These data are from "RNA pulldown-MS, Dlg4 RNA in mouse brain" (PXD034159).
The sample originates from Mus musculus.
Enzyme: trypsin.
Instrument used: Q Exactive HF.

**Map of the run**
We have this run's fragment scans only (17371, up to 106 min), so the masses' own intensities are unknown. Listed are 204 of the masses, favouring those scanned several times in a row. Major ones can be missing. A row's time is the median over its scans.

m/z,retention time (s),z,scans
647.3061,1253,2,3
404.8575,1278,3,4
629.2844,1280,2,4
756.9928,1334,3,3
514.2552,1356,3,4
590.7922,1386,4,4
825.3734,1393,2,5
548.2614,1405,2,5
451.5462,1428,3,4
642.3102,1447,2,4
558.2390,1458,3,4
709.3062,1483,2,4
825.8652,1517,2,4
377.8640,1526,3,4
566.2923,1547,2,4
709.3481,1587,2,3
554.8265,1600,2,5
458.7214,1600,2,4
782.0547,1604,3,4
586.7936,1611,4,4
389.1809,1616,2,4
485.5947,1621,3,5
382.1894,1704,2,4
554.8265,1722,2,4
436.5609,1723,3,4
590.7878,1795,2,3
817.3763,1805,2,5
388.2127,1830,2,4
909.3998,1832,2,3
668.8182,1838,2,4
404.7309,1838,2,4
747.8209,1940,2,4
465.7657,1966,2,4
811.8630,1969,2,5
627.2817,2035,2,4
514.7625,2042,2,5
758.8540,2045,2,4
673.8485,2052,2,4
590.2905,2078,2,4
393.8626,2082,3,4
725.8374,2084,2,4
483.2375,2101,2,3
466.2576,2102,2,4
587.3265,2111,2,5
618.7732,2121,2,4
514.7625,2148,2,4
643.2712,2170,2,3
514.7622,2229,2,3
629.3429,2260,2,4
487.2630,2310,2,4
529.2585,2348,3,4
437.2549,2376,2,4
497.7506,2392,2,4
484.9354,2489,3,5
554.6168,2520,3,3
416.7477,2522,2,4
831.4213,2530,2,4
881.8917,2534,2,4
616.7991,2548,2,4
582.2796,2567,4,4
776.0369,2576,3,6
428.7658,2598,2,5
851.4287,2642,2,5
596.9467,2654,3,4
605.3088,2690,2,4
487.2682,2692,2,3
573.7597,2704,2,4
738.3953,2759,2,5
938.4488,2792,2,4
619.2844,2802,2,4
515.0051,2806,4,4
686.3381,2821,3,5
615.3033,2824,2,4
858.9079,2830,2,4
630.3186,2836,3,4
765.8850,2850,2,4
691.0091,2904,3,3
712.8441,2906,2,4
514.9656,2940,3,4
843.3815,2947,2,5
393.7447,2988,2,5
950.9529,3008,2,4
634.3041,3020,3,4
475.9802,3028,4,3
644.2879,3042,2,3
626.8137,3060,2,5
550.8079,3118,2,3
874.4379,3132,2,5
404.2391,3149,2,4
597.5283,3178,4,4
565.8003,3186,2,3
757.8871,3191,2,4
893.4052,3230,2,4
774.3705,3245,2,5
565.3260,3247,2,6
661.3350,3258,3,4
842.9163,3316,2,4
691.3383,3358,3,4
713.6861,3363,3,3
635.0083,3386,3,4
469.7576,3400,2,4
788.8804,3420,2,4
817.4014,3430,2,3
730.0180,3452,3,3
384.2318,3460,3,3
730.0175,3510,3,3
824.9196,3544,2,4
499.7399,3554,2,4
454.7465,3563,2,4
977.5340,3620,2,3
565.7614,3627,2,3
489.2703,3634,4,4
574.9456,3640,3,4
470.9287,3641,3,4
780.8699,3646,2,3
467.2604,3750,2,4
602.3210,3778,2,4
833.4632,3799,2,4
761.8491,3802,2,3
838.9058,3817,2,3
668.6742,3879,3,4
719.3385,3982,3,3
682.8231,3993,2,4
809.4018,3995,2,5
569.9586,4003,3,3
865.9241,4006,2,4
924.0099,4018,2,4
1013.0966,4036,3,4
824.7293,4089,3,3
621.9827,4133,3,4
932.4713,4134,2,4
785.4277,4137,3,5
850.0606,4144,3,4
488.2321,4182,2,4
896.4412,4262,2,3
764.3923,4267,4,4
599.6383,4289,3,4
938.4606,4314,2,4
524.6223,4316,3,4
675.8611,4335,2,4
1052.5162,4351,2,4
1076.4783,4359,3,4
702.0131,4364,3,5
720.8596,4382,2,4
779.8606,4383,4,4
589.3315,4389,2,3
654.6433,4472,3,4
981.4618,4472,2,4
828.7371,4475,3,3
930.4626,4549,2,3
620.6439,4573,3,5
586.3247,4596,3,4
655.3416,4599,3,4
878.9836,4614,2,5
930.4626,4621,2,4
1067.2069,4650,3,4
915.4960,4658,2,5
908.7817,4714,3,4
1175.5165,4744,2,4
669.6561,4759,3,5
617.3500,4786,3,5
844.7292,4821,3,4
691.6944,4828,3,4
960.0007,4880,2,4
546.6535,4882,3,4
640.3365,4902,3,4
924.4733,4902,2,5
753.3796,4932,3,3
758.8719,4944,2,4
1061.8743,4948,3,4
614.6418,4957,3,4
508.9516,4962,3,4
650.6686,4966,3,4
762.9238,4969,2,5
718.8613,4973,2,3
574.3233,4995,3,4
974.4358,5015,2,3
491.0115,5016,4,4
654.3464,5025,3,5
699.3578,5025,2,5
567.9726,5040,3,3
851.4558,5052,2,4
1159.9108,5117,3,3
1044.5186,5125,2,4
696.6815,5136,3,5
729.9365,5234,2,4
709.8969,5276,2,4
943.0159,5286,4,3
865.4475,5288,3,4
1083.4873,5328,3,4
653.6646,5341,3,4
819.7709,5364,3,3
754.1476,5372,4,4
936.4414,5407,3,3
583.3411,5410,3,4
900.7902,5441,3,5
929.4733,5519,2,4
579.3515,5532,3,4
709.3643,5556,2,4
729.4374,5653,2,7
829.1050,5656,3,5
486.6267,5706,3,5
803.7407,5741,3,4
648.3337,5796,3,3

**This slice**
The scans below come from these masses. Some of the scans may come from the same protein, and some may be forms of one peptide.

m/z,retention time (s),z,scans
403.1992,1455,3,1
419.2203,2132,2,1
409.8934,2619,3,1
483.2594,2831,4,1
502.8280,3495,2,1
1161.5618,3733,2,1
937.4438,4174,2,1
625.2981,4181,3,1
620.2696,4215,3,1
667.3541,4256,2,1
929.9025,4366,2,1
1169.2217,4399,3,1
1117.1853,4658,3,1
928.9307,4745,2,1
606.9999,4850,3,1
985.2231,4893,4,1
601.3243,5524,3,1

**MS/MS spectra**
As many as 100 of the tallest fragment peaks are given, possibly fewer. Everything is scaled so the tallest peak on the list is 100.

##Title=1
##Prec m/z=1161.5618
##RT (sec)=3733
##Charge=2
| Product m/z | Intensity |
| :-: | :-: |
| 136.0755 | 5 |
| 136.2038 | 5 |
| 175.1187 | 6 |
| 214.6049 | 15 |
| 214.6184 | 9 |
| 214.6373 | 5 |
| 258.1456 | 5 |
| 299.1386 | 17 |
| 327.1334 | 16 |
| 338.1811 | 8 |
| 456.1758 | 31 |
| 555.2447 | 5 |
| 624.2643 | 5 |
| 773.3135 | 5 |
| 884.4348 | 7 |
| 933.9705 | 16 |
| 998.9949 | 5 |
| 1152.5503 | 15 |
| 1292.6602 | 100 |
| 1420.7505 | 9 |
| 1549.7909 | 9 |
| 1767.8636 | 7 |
Candidates:
#1 YYEVSMEKPHLTYLTEYR 90%
From: Coronin-2A (Coro2a, Q8C0P5)
Marked peaks: [(136.08, "imm. Y"), (175.12, "y1"), (258.15, "internal EK"), (299.14, "a2"), (327.13, "b2"), (338.18, "y2"), (456.18, "b3"), (555.24, "b4"), (624.26, "b5-H2O"), (773.31, "b6"), (884.43, "y14²⁺"), (933.97, "y15²⁺"), (1152.55, "precursor-H2O²⁺"), (1292.66, "y10"), (1420.75, "y11"), (1549.79, "y12"), (1767.86, "y14")]

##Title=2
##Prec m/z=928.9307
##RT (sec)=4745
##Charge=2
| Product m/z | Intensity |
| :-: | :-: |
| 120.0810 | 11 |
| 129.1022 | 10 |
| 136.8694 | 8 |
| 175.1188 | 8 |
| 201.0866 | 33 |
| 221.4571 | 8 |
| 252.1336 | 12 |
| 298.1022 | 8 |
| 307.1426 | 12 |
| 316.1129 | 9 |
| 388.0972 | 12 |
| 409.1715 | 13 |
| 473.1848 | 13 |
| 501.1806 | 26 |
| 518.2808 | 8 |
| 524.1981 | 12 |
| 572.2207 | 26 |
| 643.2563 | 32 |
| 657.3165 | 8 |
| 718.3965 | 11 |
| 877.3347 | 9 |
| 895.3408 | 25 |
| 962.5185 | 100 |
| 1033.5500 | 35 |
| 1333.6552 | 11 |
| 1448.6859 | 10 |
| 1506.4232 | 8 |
Candidates:
#1 [-17.0265]-QPAEDGDQAPFSLLEEK 90%
From: Coronin-2A (Coro2a, Q8C0P5)
Marked peaks: [(120.08, "imm. F"), (129.10, "y1-H2O"), (201.09, "internal AE"), (252.13, "a3"), (298.10, "internal AED-H2O"), (316.11, "internal AED"), (409.17, "b4"), (518.28, "y4"), (524.20, "b5"), (718.40, "y6"), (877.33, "b9-H2O"), (895.34, "b9"), (962.52, "y8"), (1033.55, "y9"), (1333.66, "y12"), (1448.69, "y13")]

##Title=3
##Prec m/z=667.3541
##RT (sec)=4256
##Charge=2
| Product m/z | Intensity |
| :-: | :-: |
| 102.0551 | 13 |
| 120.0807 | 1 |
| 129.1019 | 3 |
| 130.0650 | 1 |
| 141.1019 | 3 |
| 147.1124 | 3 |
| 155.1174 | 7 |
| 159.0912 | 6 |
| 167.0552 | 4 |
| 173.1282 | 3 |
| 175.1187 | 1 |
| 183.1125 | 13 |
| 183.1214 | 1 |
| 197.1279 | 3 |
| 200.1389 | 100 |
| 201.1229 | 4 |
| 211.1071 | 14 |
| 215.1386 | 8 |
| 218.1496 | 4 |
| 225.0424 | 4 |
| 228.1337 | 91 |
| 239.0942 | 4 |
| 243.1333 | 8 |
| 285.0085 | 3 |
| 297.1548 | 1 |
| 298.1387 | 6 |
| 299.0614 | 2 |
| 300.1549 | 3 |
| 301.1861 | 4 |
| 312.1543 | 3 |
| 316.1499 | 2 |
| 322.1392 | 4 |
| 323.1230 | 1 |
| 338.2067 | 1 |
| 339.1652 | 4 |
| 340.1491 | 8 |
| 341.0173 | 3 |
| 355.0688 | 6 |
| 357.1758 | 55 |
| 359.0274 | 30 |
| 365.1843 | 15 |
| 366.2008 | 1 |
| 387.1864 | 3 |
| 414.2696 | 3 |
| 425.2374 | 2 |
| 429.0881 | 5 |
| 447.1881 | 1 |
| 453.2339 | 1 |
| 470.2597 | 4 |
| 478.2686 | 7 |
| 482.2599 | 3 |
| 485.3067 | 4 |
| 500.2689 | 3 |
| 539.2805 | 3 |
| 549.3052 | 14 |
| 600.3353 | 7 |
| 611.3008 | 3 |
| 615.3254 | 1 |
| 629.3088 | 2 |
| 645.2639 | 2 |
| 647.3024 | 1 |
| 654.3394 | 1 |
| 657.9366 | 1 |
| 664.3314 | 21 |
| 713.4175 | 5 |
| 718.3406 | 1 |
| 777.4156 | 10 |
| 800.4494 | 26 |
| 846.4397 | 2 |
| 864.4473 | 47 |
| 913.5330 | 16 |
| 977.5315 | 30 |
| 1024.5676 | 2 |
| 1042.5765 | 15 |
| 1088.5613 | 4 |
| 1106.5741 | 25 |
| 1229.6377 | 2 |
Candidates:
#1 NLEISIDALM[+15.9949]AK 99%
From: Unconventional myosin-VI (Myo6, Q64331)
Marked peaks: [(102.06, "imm. E"), (129.10, "y1-H2O"), (147.11, "y1"), (200.14, "a2"), (201.12, "y2-NH3"), (211.11, "b2-NH3"), (215.14, "internal LE-CO"), (218.15, "y2"), (228.13, "b2"), (243.13, "internal LE"), (298.14, "internal SID-H2O"), (300.15, "internal IDA"), (301.19, "y3-CH4SO"), (316.15, "internal SID"), (339.17, "b3-H2O"), (340.15, "b3-NH3"), (357.18, "b3"), (365.18, "y3"), (387.19, "internal SIDA"), (414.27, "y4-CH4SO"), (447.19, "internal DALM[+15.9949]"), (453.23, "b4-NH3"), (470.26, "b4"), (478.27, "y4"), (485.31, "y5-CH4SO"), (539.28, "b5-H2O"), (549.31, "y5"), (600.34, "y6-CH4SO"), (647.30, "y6-NH3"), (664.33, "y6"), (713.42, "y7-CH4SO"), (777.42, "y7"), (800.45, "y8-CH4SO"), (846.44, "y8-H2O"), (864.45, "y8"), (913.53, "y9-CH4SO"), (977.53, "y9"), (1042.58, "y10-CH4SO"), (1088.56, "y10-H2O"), (1106.57, "y10")]

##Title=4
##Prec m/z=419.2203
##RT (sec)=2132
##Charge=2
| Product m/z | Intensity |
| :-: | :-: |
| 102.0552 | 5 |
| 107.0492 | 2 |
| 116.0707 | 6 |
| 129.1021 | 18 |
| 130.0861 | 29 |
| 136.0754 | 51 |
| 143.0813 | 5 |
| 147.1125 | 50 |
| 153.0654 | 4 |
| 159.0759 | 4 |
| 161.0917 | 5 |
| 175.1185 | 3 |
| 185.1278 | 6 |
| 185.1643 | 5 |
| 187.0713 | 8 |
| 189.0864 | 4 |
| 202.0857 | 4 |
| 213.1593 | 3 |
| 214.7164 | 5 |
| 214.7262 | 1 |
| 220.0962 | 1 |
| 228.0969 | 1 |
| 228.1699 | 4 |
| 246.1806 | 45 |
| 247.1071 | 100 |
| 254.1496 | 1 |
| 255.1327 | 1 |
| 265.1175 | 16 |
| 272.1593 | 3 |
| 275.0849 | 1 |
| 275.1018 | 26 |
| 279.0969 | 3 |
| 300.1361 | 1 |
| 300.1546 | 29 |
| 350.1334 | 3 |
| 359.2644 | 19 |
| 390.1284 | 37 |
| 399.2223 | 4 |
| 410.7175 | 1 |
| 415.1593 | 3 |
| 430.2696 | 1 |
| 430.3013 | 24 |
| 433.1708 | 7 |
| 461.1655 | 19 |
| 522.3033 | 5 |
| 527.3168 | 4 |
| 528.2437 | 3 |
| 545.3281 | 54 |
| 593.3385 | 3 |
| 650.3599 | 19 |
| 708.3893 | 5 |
Candidates:
#1 EYDALVK 99%
From: Unconventional myosin-VI (Myo6, Q64331)
Marked peaks: [(102.06, "a1"), (129.10, "y1-H2O"), (130.09, "y1-NH3"), (136.08, "imm. Y"), (147.11, "y1"), (159.08, "internal DA-CO"), (185.13, "internal AL"), (185.16, "internal LV-CO"), (187.07, "internal DA"), (213.16, "internal LV"), (228.17, "y2-H2O"), (246.18, "y2"), (265.12, "a2"), (275.10, "b2-H2O"), (279.10, "internal YD"), (300.15, "internal DAL"), (350.13, "internal YDA"), (359.26, "y3"), (390.13, "b3-H2O"), (399.22, "internal DALV"), (430.30, "y4"), (461.17, "b4-H2O"), (527.32, "y5-H2O"), (545.33, "y5"), (708.39, "y6")]

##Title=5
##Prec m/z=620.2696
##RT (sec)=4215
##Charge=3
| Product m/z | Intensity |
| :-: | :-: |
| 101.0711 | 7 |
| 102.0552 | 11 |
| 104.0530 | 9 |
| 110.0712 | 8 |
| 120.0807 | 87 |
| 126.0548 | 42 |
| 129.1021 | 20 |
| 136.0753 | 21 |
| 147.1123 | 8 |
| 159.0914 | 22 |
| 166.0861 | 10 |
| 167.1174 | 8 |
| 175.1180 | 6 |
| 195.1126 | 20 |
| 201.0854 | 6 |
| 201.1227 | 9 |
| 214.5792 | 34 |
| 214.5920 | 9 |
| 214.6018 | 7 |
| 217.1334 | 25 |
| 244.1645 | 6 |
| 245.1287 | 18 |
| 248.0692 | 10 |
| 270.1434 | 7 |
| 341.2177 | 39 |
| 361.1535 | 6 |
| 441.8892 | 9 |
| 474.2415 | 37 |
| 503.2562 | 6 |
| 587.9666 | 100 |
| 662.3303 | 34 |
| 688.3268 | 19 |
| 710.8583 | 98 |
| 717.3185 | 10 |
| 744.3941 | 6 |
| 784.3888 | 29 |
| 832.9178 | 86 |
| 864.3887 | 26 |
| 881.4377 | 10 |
Candidates:
#1 SC[+57.0215]LTN[+0.9840]GFDVFEC[+57.0215]SPPK 85%
From: Coronin-2A (Coro2a, Q8C0P5)
Marked peaks: [(102.06, "imm. E"), (120.08, "imm. F"), (129.10, "y1-H2O"), (147.11, "y1"), (244.16, "y2"), (248.07, "b2"), (341.22, "y3"), (361.15, "b3"), (717.32, "y6"), (864.39, "y7")]

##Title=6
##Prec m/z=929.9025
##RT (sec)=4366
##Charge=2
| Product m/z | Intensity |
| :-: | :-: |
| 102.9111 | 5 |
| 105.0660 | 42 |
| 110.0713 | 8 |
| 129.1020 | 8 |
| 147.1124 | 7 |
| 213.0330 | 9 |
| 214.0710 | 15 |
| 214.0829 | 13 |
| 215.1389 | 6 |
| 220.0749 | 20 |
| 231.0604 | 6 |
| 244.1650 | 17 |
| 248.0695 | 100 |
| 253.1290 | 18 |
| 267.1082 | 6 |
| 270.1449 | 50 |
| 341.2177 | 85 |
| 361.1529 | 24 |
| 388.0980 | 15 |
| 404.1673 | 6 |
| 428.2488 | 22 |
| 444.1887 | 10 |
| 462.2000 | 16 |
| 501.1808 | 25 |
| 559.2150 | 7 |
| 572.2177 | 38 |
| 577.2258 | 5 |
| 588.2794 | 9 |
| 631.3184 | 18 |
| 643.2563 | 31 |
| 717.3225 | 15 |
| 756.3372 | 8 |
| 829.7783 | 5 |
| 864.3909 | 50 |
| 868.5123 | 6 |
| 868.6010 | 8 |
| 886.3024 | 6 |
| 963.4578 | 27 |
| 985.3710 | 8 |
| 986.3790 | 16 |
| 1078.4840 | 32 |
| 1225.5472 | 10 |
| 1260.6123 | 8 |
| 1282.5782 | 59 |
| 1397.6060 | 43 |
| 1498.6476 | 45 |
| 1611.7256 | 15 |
Same neutral mass as scan 5, at another charge, but 3 min later. Shared peaks include scan 5's b2, b3, y1, y2, y3, y6 and y7.
Candidates:
#1 SC[+57.0215]LTN[+0.9840]GFDVFEC[+57.0215]SPPK 99%
From: Coronin-2A (Coro2a, Q8C0P5)
Marked peaks: [(129.10, "y1-H2O"), (147.11, "y1"), (215.14, "internal LT"), (220.07, "a2"), (244.17, "y2"), (248.07, "b2"), (341.22, "y3"), (361.15, "b3"), (428.25, "y4"), (444.19, "b4-H2O"), (462.20, "b4"), (559.22, "b5-H2O"), (577.23, "b5"), (588.28, "y5"), (717.32, "y6"), (864.39, "y7"), (963.46, "y8"), (1078.48, "y9"), (1225.55, "y10"), (1282.58, "y11"), (1397.61, "y12"), (1498.65, "y13"), (1611.73, "y14")]

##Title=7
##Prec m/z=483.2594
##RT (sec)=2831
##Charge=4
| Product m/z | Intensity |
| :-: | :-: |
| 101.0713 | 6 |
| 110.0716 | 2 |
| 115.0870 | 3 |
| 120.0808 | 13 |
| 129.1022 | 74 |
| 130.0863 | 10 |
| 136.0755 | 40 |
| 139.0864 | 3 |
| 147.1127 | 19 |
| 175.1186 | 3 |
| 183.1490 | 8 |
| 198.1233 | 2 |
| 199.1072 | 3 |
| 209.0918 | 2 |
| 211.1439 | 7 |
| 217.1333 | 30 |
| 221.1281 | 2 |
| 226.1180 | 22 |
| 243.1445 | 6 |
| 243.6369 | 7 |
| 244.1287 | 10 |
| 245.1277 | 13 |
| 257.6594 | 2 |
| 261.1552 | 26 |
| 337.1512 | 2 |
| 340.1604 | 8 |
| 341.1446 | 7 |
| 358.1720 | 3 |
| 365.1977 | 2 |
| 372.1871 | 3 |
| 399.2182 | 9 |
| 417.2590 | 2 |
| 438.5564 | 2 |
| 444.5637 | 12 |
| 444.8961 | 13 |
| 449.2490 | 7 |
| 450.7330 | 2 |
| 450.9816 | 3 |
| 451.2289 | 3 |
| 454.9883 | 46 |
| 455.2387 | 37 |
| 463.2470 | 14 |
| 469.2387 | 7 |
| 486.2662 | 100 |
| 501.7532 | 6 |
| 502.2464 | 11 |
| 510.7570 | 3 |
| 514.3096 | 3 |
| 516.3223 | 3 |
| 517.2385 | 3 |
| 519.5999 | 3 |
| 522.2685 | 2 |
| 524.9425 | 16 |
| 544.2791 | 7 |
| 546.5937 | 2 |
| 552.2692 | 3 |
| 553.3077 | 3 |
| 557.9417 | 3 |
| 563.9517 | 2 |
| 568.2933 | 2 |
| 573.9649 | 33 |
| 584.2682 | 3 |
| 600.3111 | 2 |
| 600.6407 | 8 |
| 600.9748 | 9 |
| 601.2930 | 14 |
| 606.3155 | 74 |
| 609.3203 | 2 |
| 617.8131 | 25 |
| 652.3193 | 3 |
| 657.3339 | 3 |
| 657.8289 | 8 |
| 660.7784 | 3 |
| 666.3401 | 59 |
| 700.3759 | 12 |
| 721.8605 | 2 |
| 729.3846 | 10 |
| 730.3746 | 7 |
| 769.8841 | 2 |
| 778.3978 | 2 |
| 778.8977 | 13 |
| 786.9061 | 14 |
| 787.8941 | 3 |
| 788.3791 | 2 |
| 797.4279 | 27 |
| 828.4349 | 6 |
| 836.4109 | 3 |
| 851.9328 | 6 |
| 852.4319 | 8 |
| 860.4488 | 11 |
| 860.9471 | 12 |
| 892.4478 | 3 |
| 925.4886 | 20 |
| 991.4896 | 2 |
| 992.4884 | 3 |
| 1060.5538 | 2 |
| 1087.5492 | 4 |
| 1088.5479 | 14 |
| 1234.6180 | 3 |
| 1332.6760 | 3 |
Candidates:
#1 IPFIRPADQYKDPQNK 99%
From: Unconventional myosin-VI (Myo6, Q64331)
Marked peaks: [(101.07, "imm. Q"), (120.08, "imm. F"), (129.10, "y1-H2O"), (130.09, "y1-NH3"), (136.08, "imm. Y"), (147.11, "y1"), (183.15, "a2"), (198.12, "internal PQ-CO"), (211.14, "b2"), (217.13, "internal PF-CO"), (226.12, "internal PQ"), (243.14, "y2-H2O"), (243.64, "y4²⁺"), (244.13, "y2-NH3"), (245.13, "internal PF"), (261.16, "y2"), (340.16, "internal PQN"), (341.14, "internal DPQ"), (365.20, "y6²⁺"), (372.19, "y3-NH3"), (417.26, "internal FIR"), (454.99, "y15⁴⁺"), (455.24, "y15⁴⁺ isotope"), (469.24, "y4-NH3"), (486.27, "y4"), (501.75, "y8-H2O²⁺"), (502.25, "y8-NH3²⁺"), (510.76, "y8²⁺"), (514.31, "internal PFIR"), (524.94, "y13³⁺"), (573.96, "y14³⁺"), (584.27, "y5-NH3"), (601.29, "y5"), (606.32, "y15³⁺"), (652.32, "y11²⁺"), (721.86, "y12-NH3²⁺"), (729.38, "y6"), (778.40, "y13-NH3²⁺"), (786.91, "y13²⁺"), (851.93, "y14-NH3²⁺"), (852.43, "y14-NH3²⁺ isotope"), (860.45, "y14²⁺"), (860.95, "y14²⁺ isotope"), (892.45, "y7")]

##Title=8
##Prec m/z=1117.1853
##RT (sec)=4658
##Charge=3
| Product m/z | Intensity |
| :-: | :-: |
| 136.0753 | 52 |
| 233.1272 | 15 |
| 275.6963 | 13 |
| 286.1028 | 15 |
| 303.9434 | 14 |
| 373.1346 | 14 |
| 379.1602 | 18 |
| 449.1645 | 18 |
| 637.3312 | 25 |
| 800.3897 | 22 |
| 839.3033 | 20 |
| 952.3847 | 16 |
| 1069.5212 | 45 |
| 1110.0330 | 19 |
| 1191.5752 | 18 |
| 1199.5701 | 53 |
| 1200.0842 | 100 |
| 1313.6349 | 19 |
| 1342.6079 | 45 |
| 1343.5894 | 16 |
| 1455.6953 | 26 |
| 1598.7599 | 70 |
Candidates:
#1 SESYQEDIYPPTAAAQPSLTAHEWLSGMNR 60%
From: Coronin-2A (Coro2a, Q8C0P5), if the peptide is right
Marked peaks: [(136.08, "imm. Y"), (286.10, "b3-H2O"), (373.13, "internal QED"), (379.16, "internal SYQ"), (449.16, "b4-H2O"), (839.30, "b7"), (952.38, "b8"), (1069.52, "y20²⁺"), (1199.57, "y22²⁺"), (1313.63, "y24²⁺"), (1598.76, "y14")]

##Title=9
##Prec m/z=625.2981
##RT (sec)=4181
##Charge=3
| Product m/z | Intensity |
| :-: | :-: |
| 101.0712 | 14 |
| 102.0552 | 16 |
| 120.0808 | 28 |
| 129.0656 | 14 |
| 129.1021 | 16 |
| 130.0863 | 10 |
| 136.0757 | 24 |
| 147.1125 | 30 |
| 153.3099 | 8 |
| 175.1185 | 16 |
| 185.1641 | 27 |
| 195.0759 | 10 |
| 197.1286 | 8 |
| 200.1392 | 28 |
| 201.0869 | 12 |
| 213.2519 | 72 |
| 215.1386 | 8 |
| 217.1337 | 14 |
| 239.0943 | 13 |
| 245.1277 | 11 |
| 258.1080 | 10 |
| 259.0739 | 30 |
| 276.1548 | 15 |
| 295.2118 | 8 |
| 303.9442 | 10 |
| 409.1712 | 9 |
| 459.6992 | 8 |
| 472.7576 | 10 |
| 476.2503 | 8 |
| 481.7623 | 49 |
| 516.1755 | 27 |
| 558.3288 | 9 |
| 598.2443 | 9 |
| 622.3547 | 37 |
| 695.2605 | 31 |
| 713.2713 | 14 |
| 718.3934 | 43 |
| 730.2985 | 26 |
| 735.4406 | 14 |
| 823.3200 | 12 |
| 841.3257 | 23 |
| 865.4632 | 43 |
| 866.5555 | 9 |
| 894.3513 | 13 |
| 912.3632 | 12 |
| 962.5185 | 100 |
Compared with scan 2, this peptide measures about 17.03 Da heavier. Shared peaks include that scan's y6 and y8. Shifted by that mass: scan 2's b9 to 912.36.
Candidates:
#1 QPAEDGDQAPFSLLEEK 99%
From: Coronin-2A (Coro2a, Q8C0P5)
Marked peaks: [(101.07, "a1"), (102.06, "imm. E"), (120.08, "imm. F"), (129.10, "y1-H2O"), (130.09, "y1-NH3"), (147.11, "y1"), (201.09, "internal AE"), (217.13, "internal PF-CO"), (245.13, "internal PF"), (276.15, "y2"), (409.17, "b4-NH3"), (472.76, "y8-H2O²⁺"), (481.76, "y8²⁺"), (558.33, "internal PFSLL"), (598.24, "b6"), (695.26, "b7-H2O"), (713.27, "b7"), (718.39, "y6"), (823.32, "b8-H2O"), (841.33, "b8"), (865.46, "y7"), (894.35, "b9-H2O"), (912.36, "b9"), (962.52, "y8")]

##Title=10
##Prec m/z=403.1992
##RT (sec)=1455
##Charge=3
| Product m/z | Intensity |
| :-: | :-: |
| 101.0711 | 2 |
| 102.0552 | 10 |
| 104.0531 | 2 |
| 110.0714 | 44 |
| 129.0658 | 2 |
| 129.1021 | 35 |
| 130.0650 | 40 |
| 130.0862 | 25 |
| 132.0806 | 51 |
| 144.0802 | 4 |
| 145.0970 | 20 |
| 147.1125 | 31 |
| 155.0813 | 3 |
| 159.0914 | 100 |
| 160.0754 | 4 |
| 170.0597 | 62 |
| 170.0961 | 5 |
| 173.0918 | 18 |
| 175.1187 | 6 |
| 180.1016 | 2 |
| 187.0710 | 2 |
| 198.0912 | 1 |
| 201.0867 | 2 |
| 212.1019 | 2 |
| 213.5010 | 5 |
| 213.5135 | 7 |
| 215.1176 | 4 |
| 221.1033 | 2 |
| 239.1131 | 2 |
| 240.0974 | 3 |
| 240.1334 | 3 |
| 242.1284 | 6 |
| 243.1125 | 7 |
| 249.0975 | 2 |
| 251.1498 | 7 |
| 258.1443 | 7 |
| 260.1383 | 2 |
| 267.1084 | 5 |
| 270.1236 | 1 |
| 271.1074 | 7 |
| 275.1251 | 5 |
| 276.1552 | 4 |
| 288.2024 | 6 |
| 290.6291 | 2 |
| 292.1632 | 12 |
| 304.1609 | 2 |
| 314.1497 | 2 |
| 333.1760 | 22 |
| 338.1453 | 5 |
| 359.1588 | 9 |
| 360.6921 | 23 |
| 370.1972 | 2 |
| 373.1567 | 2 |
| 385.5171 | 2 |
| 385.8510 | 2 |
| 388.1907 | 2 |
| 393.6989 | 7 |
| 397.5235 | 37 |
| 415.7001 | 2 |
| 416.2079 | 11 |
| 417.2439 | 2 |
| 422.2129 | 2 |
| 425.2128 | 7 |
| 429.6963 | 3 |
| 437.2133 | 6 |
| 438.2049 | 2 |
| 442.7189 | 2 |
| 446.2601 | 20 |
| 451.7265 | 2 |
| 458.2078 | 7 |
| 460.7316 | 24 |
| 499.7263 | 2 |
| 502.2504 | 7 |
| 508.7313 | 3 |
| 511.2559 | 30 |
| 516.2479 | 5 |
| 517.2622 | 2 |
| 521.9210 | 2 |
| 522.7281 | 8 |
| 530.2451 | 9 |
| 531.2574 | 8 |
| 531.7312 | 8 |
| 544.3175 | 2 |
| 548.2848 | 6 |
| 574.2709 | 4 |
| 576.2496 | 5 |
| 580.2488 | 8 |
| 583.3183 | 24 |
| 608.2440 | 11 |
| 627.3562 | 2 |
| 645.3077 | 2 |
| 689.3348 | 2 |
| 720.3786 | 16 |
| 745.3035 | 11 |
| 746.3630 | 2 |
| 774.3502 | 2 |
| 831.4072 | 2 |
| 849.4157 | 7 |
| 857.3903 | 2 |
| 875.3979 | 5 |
Candidates:
#1 WTAEHHLGEK 99%
From: Coronin-2A (Coro2a, Q8C0P5)
Marked peaks: [(102.06, "imm. E"), (110.07, "imm. H"), (129.10, "y1-H2O"), (130.09, "y1-NH3"), (145.10, "internal TA-CO"), (147.11, "y1"), (155.08, "internal TA-H2O"), (159.09, "imm. W"), (173.09, "internal TA"), (187.07, "internal GE"), (201.09, "internal AE"), (215.12, "y4-NH3²⁺"), (239.11, "internal EH-CO"), (249.10, "internal EH-H2O"), (251.15, "internal HL"), (258.14, "y2-H2O"), (260.14, "a2"), (267.11, "internal EH"), (270.12, "b2-H2O"), (275.13, "internal HH"), (276.16, "y2"), (292.16, "y5²⁺"), (333.18, "y3"), (338.15, "internal AEH"), (360.69, "y6²⁺"), (397.52, "precursor-NH3³⁺"), (416.21, "y7-H2O²⁺"), (425.21, "y7²⁺"), (437.21, "internal HLGE"), (446.26, "y4"), (451.73, "y8-H2O²⁺"), (460.73, "y8²⁺"), (502.25, "y9-H2O²⁺"), (511.26, "y9²⁺"), (583.32, "y5"), (720.38, "y6"), (831.41, "y7-H2O"), (849.42, "y7")]

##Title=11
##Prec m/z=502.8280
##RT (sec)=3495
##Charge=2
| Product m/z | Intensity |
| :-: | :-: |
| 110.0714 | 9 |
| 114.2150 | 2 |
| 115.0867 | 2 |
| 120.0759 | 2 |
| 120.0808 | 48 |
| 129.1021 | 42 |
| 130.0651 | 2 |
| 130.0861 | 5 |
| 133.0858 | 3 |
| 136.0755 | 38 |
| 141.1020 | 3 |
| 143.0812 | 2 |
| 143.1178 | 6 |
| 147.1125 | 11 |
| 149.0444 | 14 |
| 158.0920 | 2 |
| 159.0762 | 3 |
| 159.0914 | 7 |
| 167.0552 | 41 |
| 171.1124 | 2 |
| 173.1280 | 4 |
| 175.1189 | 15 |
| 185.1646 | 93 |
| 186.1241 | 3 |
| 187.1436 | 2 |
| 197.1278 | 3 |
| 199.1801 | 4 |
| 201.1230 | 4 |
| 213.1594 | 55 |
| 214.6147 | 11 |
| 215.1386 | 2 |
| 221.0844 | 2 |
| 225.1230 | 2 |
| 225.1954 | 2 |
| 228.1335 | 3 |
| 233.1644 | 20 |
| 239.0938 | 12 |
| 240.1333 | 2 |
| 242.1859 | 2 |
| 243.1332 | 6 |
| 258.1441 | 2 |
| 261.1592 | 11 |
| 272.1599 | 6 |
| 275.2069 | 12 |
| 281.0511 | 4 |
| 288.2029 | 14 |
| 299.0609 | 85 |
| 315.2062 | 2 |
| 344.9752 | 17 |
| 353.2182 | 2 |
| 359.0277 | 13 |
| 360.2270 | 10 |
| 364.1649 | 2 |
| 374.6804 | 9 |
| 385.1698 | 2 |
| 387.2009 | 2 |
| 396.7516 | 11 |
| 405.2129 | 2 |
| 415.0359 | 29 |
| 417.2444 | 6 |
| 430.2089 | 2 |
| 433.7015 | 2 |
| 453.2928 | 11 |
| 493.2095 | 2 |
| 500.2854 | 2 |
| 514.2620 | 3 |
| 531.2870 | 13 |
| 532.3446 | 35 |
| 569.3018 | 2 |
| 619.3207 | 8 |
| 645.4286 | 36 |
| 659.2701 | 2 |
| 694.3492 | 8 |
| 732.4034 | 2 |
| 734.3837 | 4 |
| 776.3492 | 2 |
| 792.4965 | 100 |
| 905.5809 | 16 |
Candidates:
#1 VLFLGSLKK 99%
From: Coronin-2A (Coro2a, Q8C0P5)
Marked peaks: [(120.08, "imm. F"), (129.10, "y1-H2O"), (130.09, "y1-NH3"), (143.12, "internal LG-CO"), (147.11, "y1"), (171.11, "internal LG"), (173.13, "internal SL-CO"), (185.16, "a2"), (201.12, "internal SL"), (213.16, "b2"), (233.16, "internal LF-CO"), (240.13, "internal LGS-H2O"), (242.19, "internal LK"), (258.14, "internal LGS"), (261.16, "internal LF"), (275.21, "y2"), (360.23, "b3"), (396.75, "y7²⁺"), (405.21, "internal FLGS"), (453.29, "y8²⁺"), (532.34, "y5"), (645.43, "y6"), (792.50, "y7"), (905.58, "y8")]

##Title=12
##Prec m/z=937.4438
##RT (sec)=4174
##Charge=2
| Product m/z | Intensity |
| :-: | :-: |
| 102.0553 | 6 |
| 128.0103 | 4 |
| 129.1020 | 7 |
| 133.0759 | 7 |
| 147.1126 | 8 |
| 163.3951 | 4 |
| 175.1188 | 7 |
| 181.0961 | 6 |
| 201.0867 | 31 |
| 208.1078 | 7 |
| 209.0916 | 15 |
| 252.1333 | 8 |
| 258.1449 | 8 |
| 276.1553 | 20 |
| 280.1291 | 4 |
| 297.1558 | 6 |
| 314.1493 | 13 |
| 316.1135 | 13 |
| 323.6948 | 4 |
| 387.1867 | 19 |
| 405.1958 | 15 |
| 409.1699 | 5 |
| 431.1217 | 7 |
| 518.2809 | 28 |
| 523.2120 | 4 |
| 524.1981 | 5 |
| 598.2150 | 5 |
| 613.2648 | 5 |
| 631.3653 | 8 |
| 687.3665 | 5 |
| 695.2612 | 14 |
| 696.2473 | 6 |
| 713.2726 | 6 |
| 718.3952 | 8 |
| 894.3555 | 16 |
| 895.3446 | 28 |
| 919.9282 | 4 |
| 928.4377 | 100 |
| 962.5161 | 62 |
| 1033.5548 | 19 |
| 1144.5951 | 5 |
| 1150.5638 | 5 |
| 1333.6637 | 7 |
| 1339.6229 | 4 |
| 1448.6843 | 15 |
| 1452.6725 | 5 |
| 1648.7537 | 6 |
Same neutral mass as scan 9, at another charge and at about the same time. The peaks in common include scan 9's b7, y1, y2, y6 and y8.
Candidates:
#1 QPAEDGDQAPFSLLEEK 99%
From: Coronin-2A (Coro2a, Q8C0P5)
Marked peaks: [(102.06, "imm. E"), (129.10, "y1-H2O"), (147.11, "y1"), (201.09, "internal AE"), (208.11, "b2-H2O"), (209.09, "b2-NH3"), (258.14, "y2-H2O"), (276.16, "y2"), (280.13, "b3-NH3"), (297.16, "b3"), (316.11, "internal AED"), (387.19, "y3-H2O"), (405.20, "y3"), (409.17, "b4-NH3"), (518.28, "y4"), (523.21, "b5-H2O"), (524.20, "b5-NH3"), (631.37, "y5"), (687.37, "internal PFSLLE"), (695.26, "b7-H2O"), (696.25, "b7-NH3"), (713.27, "b7"), (718.40, "y6"), (894.36, "b9-H2O"), (895.34, "b9-NH3"), (928.44, "precursor-H2O²⁺"), (962.52, "y8"), (1033.55, "y9"), (1144.60, "y10-NH3"), (1333.66, "y12"), (1448.68, "y13"), (1452.67, "b14-NH3"), (1648.75, "y15")]

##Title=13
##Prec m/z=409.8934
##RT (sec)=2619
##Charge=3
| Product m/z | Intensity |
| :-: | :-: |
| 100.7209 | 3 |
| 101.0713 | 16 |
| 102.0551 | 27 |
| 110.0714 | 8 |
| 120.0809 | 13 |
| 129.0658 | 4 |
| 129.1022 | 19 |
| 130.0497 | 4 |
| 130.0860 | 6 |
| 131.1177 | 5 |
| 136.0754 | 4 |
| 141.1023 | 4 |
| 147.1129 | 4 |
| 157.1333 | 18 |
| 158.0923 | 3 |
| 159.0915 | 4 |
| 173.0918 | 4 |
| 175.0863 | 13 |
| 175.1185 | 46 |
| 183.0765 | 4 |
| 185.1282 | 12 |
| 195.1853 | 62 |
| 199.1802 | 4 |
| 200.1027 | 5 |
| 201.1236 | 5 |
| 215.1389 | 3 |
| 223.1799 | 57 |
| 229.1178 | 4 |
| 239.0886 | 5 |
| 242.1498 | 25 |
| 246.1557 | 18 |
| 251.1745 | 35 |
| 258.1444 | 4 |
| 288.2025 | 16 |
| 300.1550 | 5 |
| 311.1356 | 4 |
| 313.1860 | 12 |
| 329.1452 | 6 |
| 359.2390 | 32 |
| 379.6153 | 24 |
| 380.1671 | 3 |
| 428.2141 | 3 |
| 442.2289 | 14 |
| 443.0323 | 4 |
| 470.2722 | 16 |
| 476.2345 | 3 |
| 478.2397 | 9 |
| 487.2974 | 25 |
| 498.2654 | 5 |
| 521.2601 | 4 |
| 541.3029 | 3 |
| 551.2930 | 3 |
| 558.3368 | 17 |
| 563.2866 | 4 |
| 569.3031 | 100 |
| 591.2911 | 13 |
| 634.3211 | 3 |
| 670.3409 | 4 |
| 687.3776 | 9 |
Candidates:
#1 IQAEVEAQLAR 99%
From: Unconventional myosin-VI (Myo6, Q64331)
Marked peaks: [(101.07, "imm. Q"), (102.06, "imm. E"), (158.09, "y1-NH3"), (175.12, "y1"), (242.15, "b2"), (246.16, "y2"), (300.16, "internal AEV"), (311.14, "internal QAE-H2O"), (313.19, "b3"), (329.15, "internal QAE"), (359.24, "y3"), (428.21, "internal QAEV"), (442.23, "b4"), (470.27, "y4-NH3"), (487.30, "y4"), (541.30, "b5"), (558.34, "y5"), (670.34, "b6"), (687.38, "y6")]

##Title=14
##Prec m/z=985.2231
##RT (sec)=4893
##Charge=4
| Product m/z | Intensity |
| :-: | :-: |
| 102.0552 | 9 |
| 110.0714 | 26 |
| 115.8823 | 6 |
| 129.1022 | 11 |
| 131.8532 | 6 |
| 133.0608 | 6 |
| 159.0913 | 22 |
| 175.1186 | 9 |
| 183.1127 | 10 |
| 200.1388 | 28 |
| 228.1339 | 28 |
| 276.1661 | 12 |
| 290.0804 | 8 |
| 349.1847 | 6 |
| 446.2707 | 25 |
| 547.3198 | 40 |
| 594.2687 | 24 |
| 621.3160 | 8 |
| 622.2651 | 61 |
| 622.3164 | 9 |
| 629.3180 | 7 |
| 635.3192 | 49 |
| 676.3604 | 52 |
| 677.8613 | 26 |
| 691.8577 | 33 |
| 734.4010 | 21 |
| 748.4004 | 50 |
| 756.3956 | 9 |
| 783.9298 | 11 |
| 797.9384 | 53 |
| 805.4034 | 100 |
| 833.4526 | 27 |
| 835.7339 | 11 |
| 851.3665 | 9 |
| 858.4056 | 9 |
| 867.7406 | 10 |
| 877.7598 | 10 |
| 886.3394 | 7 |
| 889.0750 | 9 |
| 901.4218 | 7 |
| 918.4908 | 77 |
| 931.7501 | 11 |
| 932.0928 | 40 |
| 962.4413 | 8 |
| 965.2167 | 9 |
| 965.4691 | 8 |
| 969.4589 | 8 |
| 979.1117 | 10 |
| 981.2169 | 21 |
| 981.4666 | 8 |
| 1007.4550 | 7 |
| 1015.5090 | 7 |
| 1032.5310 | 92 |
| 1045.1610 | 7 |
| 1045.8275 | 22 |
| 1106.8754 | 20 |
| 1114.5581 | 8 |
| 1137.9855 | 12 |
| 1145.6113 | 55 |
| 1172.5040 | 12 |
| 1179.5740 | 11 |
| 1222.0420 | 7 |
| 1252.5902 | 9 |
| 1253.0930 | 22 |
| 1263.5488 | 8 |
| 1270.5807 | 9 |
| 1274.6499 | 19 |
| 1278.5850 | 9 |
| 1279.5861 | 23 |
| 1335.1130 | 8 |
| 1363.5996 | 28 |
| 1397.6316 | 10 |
Candidates:
#1 [-17.0265]-QMELHPDKPPILLVAGKDDM[+15.9949]EM[+15.9949]C[+57.0215]ELNLEETGLTR 99%
From: Unconventional myosin-VI (Myo6, Q64331)
Marked peaks: [(102.06, "imm. E"), (110.07, "imm. H"), (175.12, "y1"), (200.14, "internal LN-CO"), (228.13, "internal LN"), (276.17, "y2"), (290.08, "internal C[+57.0215]E"), (446.27, "y4"), (547.32, "y5"), (594.27, "a5"), (622.27, "b5"), (629.32, "y11-NH3²⁺"), (635.32, "b11²⁺"), (676.36, "y6"), (691.86, "b12²⁺"), (748.40, "b13²⁺"), (797.94, "b14²⁺"), (805.40, "y7"), (833.45, "b15²⁺"), (918.49, "y8"), (931.75, "b24³⁺"), (962.44, "b8"), (969.46, "b25³⁺"), (1007.46, "b26³⁺"), (1015.51, "y9-NH3"), (1032.53, "y9"), (1045.16, "b27³⁺"), (1114.56, "b20²⁺"), (1145.61, "y10"), (1172.50, "y20²⁺"), (1222.04, "y21²⁺"), (1252.59, "b22²⁺"), (1253.09, "b22²⁺ isotope"), (1274.65, "y11"), (1278.59, "y22²⁺"), (1335.11, "y23²⁺")]

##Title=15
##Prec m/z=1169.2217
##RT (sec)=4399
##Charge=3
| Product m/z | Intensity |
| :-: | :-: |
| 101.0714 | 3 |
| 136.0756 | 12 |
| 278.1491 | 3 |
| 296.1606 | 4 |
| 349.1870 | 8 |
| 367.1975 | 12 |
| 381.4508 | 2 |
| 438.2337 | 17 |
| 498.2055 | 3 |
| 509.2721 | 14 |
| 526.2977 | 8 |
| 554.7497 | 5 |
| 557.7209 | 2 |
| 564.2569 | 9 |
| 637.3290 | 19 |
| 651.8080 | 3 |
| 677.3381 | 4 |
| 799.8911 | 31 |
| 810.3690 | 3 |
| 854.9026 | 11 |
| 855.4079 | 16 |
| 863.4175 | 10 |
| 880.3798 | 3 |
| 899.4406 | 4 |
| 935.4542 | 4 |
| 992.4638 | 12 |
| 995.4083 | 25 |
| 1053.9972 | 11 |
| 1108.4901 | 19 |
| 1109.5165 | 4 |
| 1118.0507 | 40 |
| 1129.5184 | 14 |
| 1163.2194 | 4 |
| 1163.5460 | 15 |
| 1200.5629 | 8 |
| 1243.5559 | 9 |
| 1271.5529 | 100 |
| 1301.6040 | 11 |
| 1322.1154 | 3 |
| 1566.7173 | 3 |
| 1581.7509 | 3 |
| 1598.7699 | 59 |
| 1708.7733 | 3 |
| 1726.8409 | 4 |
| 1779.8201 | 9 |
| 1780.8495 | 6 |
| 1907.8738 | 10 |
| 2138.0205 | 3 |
Candidates:
#1 RSESYQEDIYPPTAAAQPSLTAHEWLSGMNR 99%
From: Coronin-2A (Coro2a, Q8C0P5)
Marked peaks: [(101.07, "imm. Q"), (136.08, "imm. Y"), (278.15, "internal PPT-H2O"), (296.16, "internal PPT"), (367.20, "internal PPTA"), (438.23, "internal PPTAA"), (498.21, "b8²⁺"), (509.27, "internal PPTAAA"), (554.75, "b9²⁺"), (564.26, "y5"), (677.34, "y6"), (799.89, "y14²⁺"), (810.37, "b14-H2O²⁺"), (854.90, "b15²⁺"), (855.41, "y15-NH3²⁺"), (863.42, "y7"), (880.38, "b7"), (899.44, "y16²⁺"), (992.46, "y8"), (995.41, "b8"), (1108.49, "b9"), (1118.05, "y21²⁺"), (1129.52, "y9"), (1163.22, "precursor-H2O³⁺"), (1163.55, "precursor-NH3³⁺"), (1200.56, "y10"), (1243.56, "a10"), (1271.55, "b10"), (1301.60, "y11"), (1322.12, "b24²⁺"), (1566.72, "b13"), (1581.75, "y14-NH3"), (1598.77, "y14"), (1708.77, "b15"), (1726.84, "y15"), (1779.82, "b16"), (1780.85, "y16-NH3"), (1907.87, "b17"), (2138.02, "y20")]

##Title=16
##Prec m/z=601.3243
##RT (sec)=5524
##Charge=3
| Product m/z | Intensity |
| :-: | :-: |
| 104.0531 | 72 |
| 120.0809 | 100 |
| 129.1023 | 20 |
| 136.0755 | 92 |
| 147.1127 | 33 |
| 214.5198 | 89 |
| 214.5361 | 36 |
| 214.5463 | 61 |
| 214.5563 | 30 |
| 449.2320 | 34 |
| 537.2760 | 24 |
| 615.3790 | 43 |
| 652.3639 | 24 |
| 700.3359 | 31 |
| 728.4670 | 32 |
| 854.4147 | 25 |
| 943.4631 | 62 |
Candidates:
#1 [-17.0265]-QARPTYATAMLQNLLK 90%
From: Unconventional myosin-VI (Myo6, Q64331)
Marked peaks: [(104.05, "imm. M"), (129.10, "y1-H2O"), (136.08, "imm. Y"), (147.11, "y1"), (537.28, "b5"), (615.38, "y5"), (700.34, "b6"), (728.47, "y6"), (854.41, "b8-H2O"), (943.46, "b9")]

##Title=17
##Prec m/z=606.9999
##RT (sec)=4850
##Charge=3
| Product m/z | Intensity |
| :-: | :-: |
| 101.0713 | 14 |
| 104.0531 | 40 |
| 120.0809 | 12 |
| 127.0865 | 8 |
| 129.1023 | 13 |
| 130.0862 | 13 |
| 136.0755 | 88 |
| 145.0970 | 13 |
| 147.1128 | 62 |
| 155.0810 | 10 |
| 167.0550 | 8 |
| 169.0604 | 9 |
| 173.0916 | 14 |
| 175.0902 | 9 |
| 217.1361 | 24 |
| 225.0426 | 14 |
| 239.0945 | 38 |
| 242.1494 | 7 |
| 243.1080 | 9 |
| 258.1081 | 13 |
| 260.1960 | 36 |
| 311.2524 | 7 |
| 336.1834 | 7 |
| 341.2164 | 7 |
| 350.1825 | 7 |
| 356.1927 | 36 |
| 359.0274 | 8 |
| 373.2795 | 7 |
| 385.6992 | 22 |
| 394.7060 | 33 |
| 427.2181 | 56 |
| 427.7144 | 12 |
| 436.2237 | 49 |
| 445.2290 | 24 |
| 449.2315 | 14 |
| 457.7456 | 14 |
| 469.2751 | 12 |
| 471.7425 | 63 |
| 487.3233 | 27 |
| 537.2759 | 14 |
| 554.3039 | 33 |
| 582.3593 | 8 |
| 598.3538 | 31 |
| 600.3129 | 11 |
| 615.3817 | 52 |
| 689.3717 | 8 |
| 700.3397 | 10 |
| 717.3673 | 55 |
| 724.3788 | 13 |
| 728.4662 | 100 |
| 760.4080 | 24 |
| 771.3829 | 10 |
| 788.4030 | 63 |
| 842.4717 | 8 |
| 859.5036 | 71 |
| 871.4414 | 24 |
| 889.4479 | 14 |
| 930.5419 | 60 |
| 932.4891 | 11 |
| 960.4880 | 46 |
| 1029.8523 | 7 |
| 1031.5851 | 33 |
Against scan 16, this peptide measures about 17.03 Da heavier. Shared peaks include scan 16's y1, y5 and y6. Shifted by that mass: scan 16's b5 to 554.30, b6 to 717.37, b9 to 960.49.
Candidates:
#1 QARPTYATAMLQNLLK 99%
From: Unconventional myosin-VI (Myo6, Q64331)
Marked peaks: [(101.07, "a1"), (104.05, "imm. M"), (129.10, "y1-H2O"), (130.09, "y1-NH3"), (136.08, "imm. Y"), (145.10, "internal AT-CO"), (147.11, "y1"), (155.08, "internal AT-H2O"), (173.09, "internal AT"), (242.15, "internal LQ"), (243.11, "internal QN"), (260.20, "y2"), (341.22, "internal NLL"), (350.18, "b6-H2O²⁺"), (356.19, "internal LQN"), (373.28, "y3"), (385.70, "b7-H2O²⁺"), (394.71, "b7²⁺"), (445.23, "b8²⁺"), (469.28, "internal LQNL"), (471.74, "b9-H2O²⁺"), (487.32, "y4"), (537.28, "b5-NH3"), (554.30, "b5"), (598.35, "y5-NH3"), (615.38, "y5"), (689.37, "a6"), (700.34, "b6-NH3"), (717.37, "b6"), (728.47, "y6"), (760.41, "a7"), (771.38, "b7-NH3"), (788.40, "b7"), (842.47, "y7-NH3"), (859.50, "y7"), (871.44, "b8-H2O"), (889.45, "b8"), (930.54, "y8"), (932.49, "a9"), (960.49, "b9"), (1031.59, "y9")]

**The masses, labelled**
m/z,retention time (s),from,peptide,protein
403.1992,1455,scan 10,WTAEHHLGEK,Coro2a
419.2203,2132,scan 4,EYDALVK,Myo6
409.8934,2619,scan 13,IQAEVEAQLAR,Myo6
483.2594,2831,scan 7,IPFIRPADQYKDPQNK,Myo6
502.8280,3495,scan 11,VLFLGSLKK,Coro2a
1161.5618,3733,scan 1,YYEVSMEKPHLTYLTEYR,Coro2a
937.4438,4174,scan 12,QPAEDGDQAPFSLLEEK,Coro2a
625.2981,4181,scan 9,QPAEDGDQAPFSLLEEK,Coro2a
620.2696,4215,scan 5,SC[+57.0215]LTN[+0.9840]GFDVFEC[+57.0215]SPPK,Coro2a
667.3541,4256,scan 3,NLEISIDALM[+15.9949]AK,Myo6
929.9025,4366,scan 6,SC[+57.0215]LTN[+0.9840]GFDVFEC[+57.0215]SPPK,Coro2a
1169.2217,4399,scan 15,RSESYQEDIYPPTAAAQPSLTAHEWLSGMNR,Coro2a
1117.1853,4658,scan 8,SESYQEDIYPPTAAAQPSLTAHEWLSGMNR (uncertain),"Coro2a, if the peptide is right"
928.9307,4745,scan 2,[-17.0265]-QPAEDGDQAPFSLLEEK,Coro2a
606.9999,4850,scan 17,QARPTYATAMLQNLLK,Myo6
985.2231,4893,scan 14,[-17.0265]-QMELHPDKPPILLVAGKDDM[+15.9949]EM[+15.9949]C[+57.0215]ELNLEETGLTR,Myo6
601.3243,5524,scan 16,[-17.0265]-QARPTYATAMLQNLLK,Myo6

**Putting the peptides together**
- Scans 1, 2, 5, 6, 9, 10, 11, 12 and 15: 6 peptides of Coronin-2A (Coro2a, Q8C0P5). These scans cover residues 228-236, 297-314, 360-390, 432-448 and 452-477 of its 524 residues. Scan 8 may belong here too.
- Scans 3, 4, 7, 13, 14, 16 and 17: 6 peptides of Unconventional myosin-VI (Myo6, Q64331). These scans cover residues 873-884, 898-904, 981-991, 1150-1165, 1182-1215 and 1247-1262 of its 1262 residues.